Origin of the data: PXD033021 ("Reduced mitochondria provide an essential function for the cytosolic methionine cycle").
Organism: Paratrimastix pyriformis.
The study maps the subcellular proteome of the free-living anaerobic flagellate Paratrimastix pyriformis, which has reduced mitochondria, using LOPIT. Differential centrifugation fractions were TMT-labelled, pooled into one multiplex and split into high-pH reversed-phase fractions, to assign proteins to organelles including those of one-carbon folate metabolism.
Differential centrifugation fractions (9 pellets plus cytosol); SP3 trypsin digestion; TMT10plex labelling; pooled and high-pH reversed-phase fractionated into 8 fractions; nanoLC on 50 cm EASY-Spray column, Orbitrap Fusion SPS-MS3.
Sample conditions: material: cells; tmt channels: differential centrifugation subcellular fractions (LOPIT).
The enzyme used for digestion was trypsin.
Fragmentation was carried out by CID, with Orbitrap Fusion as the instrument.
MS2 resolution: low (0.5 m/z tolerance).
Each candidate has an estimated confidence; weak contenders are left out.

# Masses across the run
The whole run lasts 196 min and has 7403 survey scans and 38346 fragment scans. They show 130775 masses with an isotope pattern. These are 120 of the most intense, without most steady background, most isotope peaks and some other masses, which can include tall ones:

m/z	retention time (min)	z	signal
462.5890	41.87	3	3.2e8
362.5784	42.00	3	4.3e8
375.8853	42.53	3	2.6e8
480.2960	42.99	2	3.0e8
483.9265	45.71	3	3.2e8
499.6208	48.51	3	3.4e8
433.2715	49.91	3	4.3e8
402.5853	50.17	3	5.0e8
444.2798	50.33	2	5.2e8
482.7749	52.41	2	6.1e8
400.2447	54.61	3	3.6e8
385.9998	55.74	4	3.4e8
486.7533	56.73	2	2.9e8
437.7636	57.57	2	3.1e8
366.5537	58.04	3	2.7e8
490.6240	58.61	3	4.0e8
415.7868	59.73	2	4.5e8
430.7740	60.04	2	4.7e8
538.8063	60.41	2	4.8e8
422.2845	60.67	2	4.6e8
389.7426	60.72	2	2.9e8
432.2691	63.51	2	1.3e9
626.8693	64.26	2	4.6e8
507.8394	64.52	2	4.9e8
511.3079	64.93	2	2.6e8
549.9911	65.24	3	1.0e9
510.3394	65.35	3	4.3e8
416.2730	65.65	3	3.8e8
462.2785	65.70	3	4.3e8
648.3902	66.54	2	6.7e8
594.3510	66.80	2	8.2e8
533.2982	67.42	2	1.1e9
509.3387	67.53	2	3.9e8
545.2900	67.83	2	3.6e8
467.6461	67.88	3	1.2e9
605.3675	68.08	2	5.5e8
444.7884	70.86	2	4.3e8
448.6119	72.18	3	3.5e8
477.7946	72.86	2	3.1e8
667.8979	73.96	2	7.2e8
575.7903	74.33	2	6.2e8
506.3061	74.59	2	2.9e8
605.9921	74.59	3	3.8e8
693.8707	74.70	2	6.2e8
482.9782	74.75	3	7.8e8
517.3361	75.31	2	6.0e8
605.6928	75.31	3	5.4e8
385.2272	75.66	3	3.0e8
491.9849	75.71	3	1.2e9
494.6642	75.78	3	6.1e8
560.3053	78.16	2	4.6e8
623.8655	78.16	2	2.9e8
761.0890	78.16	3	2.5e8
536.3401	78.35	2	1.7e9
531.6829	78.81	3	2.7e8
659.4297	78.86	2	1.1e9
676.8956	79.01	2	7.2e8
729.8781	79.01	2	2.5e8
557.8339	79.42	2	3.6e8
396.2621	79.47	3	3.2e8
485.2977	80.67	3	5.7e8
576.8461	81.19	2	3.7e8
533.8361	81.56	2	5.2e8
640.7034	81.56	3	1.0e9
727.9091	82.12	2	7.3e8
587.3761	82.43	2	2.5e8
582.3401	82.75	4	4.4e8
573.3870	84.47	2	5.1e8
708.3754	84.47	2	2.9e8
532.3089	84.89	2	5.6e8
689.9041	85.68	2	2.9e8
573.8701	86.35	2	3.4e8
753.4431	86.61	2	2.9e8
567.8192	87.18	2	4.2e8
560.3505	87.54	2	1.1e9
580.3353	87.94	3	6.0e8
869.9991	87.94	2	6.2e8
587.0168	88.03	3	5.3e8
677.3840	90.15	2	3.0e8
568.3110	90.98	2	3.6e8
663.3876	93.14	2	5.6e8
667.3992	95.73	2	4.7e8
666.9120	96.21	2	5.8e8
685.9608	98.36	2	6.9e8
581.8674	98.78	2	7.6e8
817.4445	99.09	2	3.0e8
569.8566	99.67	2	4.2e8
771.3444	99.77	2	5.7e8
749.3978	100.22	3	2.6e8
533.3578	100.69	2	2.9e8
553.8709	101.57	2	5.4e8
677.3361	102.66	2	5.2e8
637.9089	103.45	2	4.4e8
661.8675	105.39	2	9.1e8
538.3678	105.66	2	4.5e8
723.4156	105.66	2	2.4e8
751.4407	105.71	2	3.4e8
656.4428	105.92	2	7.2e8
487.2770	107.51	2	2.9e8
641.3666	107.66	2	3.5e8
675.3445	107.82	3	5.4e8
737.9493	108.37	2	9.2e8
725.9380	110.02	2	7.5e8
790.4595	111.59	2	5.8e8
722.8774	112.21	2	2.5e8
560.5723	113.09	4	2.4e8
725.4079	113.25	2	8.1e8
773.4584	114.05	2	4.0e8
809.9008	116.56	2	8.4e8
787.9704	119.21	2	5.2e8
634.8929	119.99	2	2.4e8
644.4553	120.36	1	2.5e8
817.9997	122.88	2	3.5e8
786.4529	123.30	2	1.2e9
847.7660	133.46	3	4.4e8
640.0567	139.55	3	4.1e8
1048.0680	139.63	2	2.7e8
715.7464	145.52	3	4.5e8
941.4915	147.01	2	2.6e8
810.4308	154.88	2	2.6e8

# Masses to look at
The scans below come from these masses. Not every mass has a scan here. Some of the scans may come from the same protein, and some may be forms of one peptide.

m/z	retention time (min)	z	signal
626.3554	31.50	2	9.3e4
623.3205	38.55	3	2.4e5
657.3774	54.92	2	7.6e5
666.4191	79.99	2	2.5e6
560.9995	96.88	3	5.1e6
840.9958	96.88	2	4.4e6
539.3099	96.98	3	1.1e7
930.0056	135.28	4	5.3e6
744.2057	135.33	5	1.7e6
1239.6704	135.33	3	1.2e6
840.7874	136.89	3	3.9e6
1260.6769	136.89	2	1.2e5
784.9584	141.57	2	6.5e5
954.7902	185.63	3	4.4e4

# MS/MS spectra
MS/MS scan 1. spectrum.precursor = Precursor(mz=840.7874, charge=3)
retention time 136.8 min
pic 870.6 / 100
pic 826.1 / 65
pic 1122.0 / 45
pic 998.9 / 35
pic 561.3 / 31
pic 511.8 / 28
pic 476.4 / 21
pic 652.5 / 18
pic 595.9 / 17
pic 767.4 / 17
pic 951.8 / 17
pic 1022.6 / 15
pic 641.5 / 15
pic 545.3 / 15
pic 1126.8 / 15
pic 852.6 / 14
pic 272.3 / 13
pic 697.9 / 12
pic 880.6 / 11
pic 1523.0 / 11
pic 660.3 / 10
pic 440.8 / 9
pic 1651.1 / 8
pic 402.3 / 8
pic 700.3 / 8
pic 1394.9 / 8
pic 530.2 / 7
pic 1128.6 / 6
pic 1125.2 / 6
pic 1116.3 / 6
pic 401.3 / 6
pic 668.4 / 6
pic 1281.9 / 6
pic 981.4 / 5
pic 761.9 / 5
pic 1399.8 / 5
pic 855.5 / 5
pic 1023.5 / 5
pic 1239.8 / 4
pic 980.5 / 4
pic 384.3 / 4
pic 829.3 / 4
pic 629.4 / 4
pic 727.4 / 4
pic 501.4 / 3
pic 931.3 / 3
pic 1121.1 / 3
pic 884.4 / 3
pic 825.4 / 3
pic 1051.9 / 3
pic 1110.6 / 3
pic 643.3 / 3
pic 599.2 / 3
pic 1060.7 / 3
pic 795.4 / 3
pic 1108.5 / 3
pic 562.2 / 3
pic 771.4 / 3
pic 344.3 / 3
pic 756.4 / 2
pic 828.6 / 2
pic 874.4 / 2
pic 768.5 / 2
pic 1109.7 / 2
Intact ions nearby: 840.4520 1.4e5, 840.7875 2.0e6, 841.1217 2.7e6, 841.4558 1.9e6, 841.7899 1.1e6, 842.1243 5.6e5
Peak annotations: 272.3 -> y2; 344.3 -> b1; 401.3 -> y3; 476.4 -> b7 2+; 545.3 -> y5; 561.3 -> b9 2+; 641.5 -> b10 2+; 660.3 -> y6; 668.4 -> b4; 697.9 -> b11 2+; 700.3 -> y12 2+; 767.4 -> b5; 768.5 -> b5 iso1; 826.1 -> b13 2+; 852.6 -> y8-H2O or a6; 870.6 -> y8; 880.6 -> b6; 931.3 -> b15 2+; 951.8 -> b7; 998.9 -> y9; 1022.6 -> b8; 1023.5 -> b8 iso1; 1051.9 -> b18-H2O 2+; 1060.7 -> b18 2+; 1116.3 -> b19-H2O 2+; 1122.0 -> b9; 1125.2 -> b19 2+; 1126.8 -> y10; 1239.8 -> y11; 1281.9 -> b10; 1394.9 -> b11; 1399.8 -> y12; 1523.0 -> b12; 1651.1 -> b13
Top hit: [TMT6plex]-NPNLVLAAVC[Carbamidomethyl]LQQPLDGSEPR
Assignment confidence: almost certain, 99%
Also possible: none

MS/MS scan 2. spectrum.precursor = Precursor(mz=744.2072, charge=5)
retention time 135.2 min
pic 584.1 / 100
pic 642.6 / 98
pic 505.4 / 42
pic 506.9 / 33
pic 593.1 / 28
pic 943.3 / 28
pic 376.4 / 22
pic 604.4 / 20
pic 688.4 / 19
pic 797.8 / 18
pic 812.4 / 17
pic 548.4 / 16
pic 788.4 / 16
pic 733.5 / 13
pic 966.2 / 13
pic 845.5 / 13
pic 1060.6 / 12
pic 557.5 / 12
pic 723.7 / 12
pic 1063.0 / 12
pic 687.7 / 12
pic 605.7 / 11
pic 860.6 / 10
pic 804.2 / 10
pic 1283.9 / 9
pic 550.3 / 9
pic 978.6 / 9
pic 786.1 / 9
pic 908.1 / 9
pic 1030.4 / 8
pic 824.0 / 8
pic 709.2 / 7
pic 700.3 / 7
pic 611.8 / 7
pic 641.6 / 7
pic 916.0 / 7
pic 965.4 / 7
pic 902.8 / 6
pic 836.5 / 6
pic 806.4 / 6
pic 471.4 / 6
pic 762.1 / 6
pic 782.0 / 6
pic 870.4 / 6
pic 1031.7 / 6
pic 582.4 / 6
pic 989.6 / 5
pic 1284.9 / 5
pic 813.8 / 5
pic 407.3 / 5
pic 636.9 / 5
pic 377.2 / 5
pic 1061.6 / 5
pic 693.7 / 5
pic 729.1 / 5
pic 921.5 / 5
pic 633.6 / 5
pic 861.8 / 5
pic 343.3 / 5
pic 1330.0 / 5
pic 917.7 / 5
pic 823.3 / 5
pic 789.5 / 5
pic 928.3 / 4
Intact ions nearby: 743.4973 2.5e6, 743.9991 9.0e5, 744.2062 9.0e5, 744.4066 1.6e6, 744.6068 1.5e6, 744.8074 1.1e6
Peak annotations: 376.4 -> y1; 377.2 -> y1 iso1; 505.4 -> y2; 506.9 -> b8 2+; 557.5 -> b9 2+; 593.1 -> b10 2+; 604.4 -> y3; 642.6 -> b11 2+; 700.3 -> b5; 723.7 -> y12 2+; 733.5 -> y4; 797.8 -> b15 2+; 908.1 -> b18-H2O 2+; 921.5 -> y6; 943.3 -> y17 2+; 978.6 -> y7; 1063.0 -> y20 2+ or b22-H2O 2+; 1283.9 -> b11; 1284.9 -> b11 iso1
Top hit: [TMT6plex]-SALAQLQATAVPAAAPAAPAAAEAPEVAGGMEVEK[TMT6plex]
Assignment confidence: highly likely, 90%
Also possible: none

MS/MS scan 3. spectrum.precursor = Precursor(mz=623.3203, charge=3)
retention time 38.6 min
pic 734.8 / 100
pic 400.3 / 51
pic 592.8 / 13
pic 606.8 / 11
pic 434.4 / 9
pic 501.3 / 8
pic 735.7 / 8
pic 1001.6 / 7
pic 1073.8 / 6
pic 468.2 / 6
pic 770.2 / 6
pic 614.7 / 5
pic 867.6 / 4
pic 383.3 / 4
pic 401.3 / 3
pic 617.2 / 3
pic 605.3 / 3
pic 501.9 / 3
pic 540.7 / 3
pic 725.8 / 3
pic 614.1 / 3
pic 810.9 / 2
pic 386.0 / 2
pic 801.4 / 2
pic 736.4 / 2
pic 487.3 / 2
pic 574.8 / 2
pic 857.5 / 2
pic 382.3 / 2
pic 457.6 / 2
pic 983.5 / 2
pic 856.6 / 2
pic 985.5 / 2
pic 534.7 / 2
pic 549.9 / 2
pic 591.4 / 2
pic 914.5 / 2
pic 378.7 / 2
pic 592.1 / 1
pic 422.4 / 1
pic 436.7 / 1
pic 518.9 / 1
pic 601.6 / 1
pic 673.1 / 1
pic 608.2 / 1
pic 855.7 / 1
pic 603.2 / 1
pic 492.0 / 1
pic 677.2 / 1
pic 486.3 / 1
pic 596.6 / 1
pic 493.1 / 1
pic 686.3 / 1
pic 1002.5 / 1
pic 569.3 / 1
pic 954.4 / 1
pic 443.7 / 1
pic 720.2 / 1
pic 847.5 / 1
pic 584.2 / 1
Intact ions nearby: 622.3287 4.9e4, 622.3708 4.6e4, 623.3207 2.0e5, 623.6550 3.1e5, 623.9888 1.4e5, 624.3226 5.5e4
Peak annotations: 383.3 -> y3-NH3; 386.0 -> y7 2+; 400.3 -> y3; 401.3 -> y3 iso1; 434.4 -> y8 2+; 501.3 -> b8 2+; 734.8 -> b13 2+; 867.6 -> y8; 1001.6 -> b8; 1002.5 -> b8 iso1
Top hit: [TMT6plex]-RPGSESASPPSADPQR
Assignment confidence: almost certain, 99%
Also possible: none

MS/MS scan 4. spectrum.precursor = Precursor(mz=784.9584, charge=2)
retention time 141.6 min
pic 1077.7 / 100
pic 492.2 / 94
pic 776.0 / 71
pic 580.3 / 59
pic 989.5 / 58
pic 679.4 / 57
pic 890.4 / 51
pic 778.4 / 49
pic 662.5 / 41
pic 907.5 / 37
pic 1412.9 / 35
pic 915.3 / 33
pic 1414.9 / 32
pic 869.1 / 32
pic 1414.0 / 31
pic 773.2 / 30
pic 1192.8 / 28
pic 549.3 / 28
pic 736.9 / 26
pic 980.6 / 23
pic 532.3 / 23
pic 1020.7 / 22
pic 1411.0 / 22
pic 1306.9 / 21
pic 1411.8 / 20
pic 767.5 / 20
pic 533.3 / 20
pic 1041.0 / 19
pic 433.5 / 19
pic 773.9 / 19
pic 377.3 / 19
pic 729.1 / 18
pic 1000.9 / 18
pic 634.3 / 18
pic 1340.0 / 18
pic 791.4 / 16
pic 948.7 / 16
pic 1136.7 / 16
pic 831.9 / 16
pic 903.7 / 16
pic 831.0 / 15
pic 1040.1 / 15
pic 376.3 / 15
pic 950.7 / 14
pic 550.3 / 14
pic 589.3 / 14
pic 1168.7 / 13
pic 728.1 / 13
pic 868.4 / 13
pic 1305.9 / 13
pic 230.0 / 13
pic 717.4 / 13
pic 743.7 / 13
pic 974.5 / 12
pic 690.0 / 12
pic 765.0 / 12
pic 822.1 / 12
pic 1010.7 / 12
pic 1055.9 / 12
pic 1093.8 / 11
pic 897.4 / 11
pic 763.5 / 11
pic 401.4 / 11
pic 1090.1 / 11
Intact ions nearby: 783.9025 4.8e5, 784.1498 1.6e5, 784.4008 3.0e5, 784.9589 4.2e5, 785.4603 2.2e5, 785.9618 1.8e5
Peak annotations: 376.3 -> y1; 377.3 -> b1; 492.2 -> b2; 549.3 -> b3; 580.3 -> y3; 634.3 -> a4; 662.5 -> b4; 679.4 -> y4; 776.0 -> p-H2O 2+; 778.4 -> y5; 791.4 -> b5; 890.4 -> b6; 907.5 -> y6; 989.5 -> b7; 1020.7 -> y7; 1077.7 -> y8; 1136.7 -> b8
Top hit: [TMT6plex]-FDGIEVVFGK[TMT6plex]
Assignment confidence: almost certain, 99%
Also possible: none

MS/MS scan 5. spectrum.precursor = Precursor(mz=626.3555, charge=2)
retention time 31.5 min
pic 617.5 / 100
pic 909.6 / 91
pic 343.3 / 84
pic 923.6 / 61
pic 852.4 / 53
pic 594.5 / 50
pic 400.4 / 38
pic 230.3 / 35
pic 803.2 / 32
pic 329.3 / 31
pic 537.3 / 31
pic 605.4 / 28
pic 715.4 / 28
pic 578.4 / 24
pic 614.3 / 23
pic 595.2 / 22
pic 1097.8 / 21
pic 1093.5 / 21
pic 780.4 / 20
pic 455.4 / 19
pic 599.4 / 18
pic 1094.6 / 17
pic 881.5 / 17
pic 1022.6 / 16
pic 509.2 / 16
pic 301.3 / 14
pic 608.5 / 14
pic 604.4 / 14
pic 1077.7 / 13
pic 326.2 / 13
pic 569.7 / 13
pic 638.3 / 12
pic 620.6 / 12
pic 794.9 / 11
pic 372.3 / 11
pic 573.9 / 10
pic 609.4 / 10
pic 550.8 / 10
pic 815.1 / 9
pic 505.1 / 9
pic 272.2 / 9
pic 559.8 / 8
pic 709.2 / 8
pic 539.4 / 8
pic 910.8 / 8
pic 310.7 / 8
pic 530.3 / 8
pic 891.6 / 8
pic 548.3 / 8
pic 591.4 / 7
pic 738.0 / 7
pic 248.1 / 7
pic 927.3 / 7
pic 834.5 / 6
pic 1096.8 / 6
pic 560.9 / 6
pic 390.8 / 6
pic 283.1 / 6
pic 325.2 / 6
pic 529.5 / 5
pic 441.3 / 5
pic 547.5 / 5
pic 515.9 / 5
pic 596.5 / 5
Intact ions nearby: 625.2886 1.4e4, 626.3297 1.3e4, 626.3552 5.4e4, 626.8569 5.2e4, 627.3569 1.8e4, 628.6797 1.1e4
Peak annotations: 272.2 -> y5 2+; 301.3 -> a1; 325.2 -> y3-H2O; 326.2 -> y3-NH3; 329.3 -> b1; 343.3 -> y3; 372.3 -> a2; 390.8 -> b6 2+; 400.4 -> b2; 455.4 -> b7 2+ or y4-NH3; 509.2 -> a3; 537.3 -> b3; 539.4 -> b9 2+; 614.3 -> y6; 617.5 -> p-H2O 2+; 638.3 -> b4; 715.4 -> y7; 780.4 -> b6; 834.5 -> y8-H2O; 852.4 -> y8; 891.6 -> b7-H2O; 909.6 -> b7; 910.8 -> b7 iso1; 923.6 -> y9; 1077.7 -> b9
Top hit: [TMT6plex]-VAHTAAEPAR
Assignment confidence: almost certain, 99%
Also possible: none

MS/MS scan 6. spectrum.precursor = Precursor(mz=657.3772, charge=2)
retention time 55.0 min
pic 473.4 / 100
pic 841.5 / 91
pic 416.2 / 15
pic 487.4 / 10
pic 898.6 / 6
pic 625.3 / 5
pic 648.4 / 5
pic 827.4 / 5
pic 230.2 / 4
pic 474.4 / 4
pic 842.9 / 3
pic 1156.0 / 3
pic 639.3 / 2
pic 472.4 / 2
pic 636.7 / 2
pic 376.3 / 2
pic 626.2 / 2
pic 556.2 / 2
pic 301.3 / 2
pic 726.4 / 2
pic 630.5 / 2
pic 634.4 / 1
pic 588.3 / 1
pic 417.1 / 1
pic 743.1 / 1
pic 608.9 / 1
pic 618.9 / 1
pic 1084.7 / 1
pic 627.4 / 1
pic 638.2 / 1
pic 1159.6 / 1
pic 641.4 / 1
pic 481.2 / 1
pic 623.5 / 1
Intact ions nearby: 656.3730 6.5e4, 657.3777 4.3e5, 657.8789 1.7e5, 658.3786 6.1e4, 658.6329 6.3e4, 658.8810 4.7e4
Peak annotations: 301.3 -> b1; 376.3 -> y1; 416.2 -> b2; 417.1 -> b2 iso1; 473.4 -> y2; 474.4 -> y2 iso1; 487.4 -> b3; 648.4 -> p-H2O 2+; 726.4 -> b6; 827.4 -> y6; 841.5 -> b7; 898.6 -> y7
Top hit: [TMT6plex]-ADAPAADPK[TMT6plex]
Assignment confidence: almost certain, 99%
Also possible: none

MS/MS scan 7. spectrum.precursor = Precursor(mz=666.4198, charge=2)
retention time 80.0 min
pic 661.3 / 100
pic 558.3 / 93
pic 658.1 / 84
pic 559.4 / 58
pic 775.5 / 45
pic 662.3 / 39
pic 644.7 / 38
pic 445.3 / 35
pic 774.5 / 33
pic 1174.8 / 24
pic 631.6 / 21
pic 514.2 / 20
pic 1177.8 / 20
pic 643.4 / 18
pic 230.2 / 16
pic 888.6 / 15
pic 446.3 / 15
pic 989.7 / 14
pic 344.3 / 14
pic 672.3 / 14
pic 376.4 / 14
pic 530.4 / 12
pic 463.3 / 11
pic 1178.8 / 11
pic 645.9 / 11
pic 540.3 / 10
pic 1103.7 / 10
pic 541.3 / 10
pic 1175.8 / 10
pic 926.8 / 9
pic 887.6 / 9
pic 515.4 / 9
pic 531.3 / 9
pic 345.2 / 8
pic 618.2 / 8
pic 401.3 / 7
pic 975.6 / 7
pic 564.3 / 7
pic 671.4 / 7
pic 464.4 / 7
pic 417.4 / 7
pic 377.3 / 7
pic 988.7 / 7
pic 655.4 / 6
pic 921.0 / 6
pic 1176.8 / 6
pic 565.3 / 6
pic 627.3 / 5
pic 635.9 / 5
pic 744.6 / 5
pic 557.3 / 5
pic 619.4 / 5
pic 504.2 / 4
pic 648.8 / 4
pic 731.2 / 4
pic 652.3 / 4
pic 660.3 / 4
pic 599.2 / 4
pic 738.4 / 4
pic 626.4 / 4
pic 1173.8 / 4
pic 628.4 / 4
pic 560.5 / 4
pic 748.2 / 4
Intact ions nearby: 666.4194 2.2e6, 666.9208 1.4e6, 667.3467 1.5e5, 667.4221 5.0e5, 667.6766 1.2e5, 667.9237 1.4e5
Peak annotations: 344.3 -> b1; 376.4 -> y1; 417.4 -> a2; 445.3 -> b2; 463.3 -> y2; 530.4 -> a3; 540.3 -> b3-H2O; 558.3 -> b3; 564.3 -> y3; 643.4 -> y4-H2O; 661.3 -> y4; 662.3 -> y4 iso1; 671.4 -> b4; 774.5 -> y5; 887.6 -> y6; 988.7 -> y7
Top hit: [TMT6plex]-NTIIPTSK[TMT6plex]
Assignment confidence: almost certain, 99%
Also possible: none

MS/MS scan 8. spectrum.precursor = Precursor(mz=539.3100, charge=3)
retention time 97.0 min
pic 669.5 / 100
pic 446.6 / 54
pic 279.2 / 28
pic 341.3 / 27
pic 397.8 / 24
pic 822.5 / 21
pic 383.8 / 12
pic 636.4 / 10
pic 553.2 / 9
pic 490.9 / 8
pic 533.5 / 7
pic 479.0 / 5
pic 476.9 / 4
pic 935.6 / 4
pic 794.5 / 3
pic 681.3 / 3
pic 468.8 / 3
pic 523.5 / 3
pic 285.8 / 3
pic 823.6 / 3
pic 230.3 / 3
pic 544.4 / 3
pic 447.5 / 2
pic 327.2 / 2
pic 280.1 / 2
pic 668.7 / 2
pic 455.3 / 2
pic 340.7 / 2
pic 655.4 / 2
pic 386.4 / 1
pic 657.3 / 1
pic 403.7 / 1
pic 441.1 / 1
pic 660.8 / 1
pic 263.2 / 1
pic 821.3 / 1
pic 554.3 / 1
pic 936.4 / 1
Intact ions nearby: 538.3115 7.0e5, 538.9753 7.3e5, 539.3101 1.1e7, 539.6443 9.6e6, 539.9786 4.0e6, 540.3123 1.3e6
Peak annotations: 279.2 -> y2; 341.3 -> b3 2+; 397.8 -> b4 2+; 446.6 -> b6 3+; 490.9 -> b5 2+; 533.5 -> p-H2O 3+; 553.2 -> b2; 554.3 -> b2 iso1; 636.4 -> y3; 669.5 -> b6 2+; 681.3 -> b3; 794.5 -> b4; 822.5 -> y4; 823.6 -> y4 iso1; 935.6 -> y5; 936.4 -> y5 iso1
Top hit: [TMT6plex]-WHQIWK[TMT6plex]PY
Assignment confidence: almost certain, 99%
Also possible: none

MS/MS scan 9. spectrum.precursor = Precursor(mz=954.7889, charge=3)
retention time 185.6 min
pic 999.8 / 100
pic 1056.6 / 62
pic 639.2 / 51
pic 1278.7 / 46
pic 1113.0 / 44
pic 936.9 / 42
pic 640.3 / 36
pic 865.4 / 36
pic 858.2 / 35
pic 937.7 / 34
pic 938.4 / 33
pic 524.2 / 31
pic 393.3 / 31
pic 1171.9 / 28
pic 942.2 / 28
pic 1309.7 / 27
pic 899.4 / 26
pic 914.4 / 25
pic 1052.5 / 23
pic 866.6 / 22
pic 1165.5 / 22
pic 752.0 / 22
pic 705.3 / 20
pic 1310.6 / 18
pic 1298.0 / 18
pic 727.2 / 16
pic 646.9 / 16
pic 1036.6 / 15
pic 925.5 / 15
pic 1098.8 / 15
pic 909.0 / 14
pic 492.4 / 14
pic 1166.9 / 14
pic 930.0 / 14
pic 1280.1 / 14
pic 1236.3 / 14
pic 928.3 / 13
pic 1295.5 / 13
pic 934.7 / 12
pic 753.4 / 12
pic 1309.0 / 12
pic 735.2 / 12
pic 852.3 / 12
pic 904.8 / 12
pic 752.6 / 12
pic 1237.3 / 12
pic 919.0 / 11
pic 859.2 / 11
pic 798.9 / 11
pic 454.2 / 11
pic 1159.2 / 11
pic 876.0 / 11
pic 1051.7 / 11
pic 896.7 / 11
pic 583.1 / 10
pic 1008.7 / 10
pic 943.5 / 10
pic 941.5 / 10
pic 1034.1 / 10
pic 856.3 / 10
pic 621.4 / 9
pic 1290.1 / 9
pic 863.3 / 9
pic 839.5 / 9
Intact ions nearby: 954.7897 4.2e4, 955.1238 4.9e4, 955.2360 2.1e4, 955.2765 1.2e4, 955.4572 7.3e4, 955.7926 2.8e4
Peak annotations: 393.3 -> y3 or b1; 492.4 -> b2; 524.2 -> y4; 621.4 -> b3; 639.2 -> y5; 865.4 -> y7; 914.4 -> y14 2+; 999.8 -> b14 2+; 1036.6 -> b7; 1051.7 -> y8; 1165.5 -> b8; 1278.7 -> b9; 1309.0 -> b19 2+
Top hit: [TMT6plex]-YVEN[Deamidated]GNEEIFEEQWLIDMFAR
Assignment confidence: more likely than not, 65%
Also possible: [TMT6plex]-YVENGN[Deamidated]EEIFEEQWLIDMFAR - less likely, 30%
Positional isomers that this scan does not fully resolve.

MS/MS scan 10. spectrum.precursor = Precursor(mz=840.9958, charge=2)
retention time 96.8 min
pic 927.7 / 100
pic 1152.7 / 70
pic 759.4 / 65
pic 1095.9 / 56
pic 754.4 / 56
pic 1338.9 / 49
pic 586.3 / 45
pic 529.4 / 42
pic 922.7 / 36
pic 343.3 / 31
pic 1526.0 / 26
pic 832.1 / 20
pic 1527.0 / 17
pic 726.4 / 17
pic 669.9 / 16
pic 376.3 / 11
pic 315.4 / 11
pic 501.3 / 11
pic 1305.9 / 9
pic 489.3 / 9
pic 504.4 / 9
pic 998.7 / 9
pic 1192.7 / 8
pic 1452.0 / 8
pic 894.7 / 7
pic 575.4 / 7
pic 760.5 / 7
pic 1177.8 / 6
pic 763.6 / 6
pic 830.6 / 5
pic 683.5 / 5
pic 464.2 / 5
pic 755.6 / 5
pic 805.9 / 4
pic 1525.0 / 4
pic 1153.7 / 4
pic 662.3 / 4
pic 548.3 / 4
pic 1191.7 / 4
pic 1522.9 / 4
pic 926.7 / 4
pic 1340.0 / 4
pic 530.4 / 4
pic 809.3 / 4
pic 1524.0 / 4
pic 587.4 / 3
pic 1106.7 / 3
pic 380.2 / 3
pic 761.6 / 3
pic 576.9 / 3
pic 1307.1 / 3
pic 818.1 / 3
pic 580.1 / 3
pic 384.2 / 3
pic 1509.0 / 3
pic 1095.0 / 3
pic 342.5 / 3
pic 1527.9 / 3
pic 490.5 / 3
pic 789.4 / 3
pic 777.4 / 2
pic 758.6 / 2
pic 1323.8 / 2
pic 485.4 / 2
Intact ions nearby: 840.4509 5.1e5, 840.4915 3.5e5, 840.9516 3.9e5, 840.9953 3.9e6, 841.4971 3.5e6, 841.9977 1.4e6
Peak annotations: 315.4 -> a1; 343.3 -> b1; 376.3 -> y1; 501.3 -> a2; 504.4 -> y2; 529.4 -> b2; 530.4 -> b2 iso1; 575.4 -> y3; 576.9 -> y10 2+; 586.3 -> b3; 587.4 -> b3 iso1; 662.3 -> y4; 669.9 -> y11 2+; 683.5 -> b4; 726.4 -> a5; 754.4 -> b5; 755.6 -> b5 iso1; 759.4 -> y5; 760.5 -> y5 iso1; 830.6 -> y6; 832.1 -> p-H2O 2+; 894.7 -> a7; 922.7 -> b7; 927.7 -> y7; 998.7 -> y8; 1095.9 -> y9; 1106.7 -> b9; 1152.7 -> y10; 1153.7 -> y10 iso1; 1177.8 -> b10; 1305.9 -> b11; 1307.1 -> b11 iso1; 1338.9 -> y11; 1340.0 -> y11 iso1
Top hit: [TMT6plex]-LWGPAPAPSAQK[TMT6plex]
Assignment confidence: almost certain, 99%
Also possible: none

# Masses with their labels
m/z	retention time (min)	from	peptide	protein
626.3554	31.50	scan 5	[TMT6plex]-VAHTAAEPAR	Emopamil-binding protein (A0ABQ8UDK0)
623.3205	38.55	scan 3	[TMT6plex]-RPGSESASPPSADPQR	Trafficking protein particle complex subunit 8 (A0ABQ8UJE2)
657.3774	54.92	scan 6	[TMT6plex]-ADAPAADPK[TMT6plex]	Emopamil-binding protein (A0ABQ8UDK0)
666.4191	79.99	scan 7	[TMT6plex]-NTIIPTSK[TMT6plex]	Trafficking protein particle complex subunit 8 (A0ABQ8UJE2)
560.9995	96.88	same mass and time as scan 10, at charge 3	[TMT6plex]-LWGPAPAPSAQK[TMT6plex]	Pre-mRNA-processing factor 19 (A0ABQ8UQH0)
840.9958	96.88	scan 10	[TMT6plex]-LWGPAPAPSAQK[TMT6plex]	Pre-mRNA-processing factor 19 (A0ABQ8UQH0)
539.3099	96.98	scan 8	[TMT6plex]-WHQIWK[TMT6plex]PY	Emopamil-binding protein (A0ABQ8UDK0)
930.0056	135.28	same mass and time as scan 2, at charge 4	[TMT6plex]-SALAQLQATAVPAAAPAAPAAAEAPEVAGGMEVEK[TMT6plex]	Pre-mRNA-processing factor 19 (A0ABQ8UQH0)
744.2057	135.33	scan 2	[TMT6plex]-SALAQLQATAVPAAAPAAPAAAEAPEVAGGMEVEK[TMT6plex]	Pre-mRNA-processing factor 19 (A0ABQ8UQH0)
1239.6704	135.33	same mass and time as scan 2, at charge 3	[TMT6plex]-SALAQLQATAVPAAAPAAPAAAEAPEVAGGMEVEK[TMT6plex]	Pre-mRNA-processing factor 19 (A0ABQ8UQH0)
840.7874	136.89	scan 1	[TMT6plex]-NPNLVLAAVC[Carbamidomethyl]LQQPLDGSEPR	Trafficking protein particle complex subunit 8 (A0ABQ8UJE2)
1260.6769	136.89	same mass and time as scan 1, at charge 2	[TMT6plex]-NPNLVLAAVC[Carbamidomethyl]LQQPLDGSEPR	Trafficking protein particle complex subunit 8 (A0ABQ8UJE2)
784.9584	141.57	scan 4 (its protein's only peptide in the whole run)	[TMT6plex]-FDGIEVVFGK[TMT6plex]	PHP domain protein (A0ABQ8V139) (rests on one peptide)
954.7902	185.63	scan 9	[TMT6plex]-YVEN[Deamidated]GNEEIFEEQWLIDMFAR (site uncertain)	Trafficking protein particle complex subunit 8 (A0ABQ8UJE2)

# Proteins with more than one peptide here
- Scans 1, 3, 7 and 9: 4 peptides of Trafficking protein particle complex subunit 8 (PAPYR_5739, A0ABQ8UJE2). These scans cover residues 148-168, 178-198, 306-313 and 1000-1015 of its 1241 residues.
- Scans 2 and 10: 2 peptides of Pre-mRNA-processing factor 19 (PAPYR_1961, A0ABQ8UQH0). These scans cover residues 85-119 and 461-472 of its 473 residues.
- Scans 5, 6 and 8: 3 peptides of Emopamil-binding protein (PAPYR_9597, A0ABQ8UDK0). These scans cover residues 56-63 and 183-201 of its 210 residues.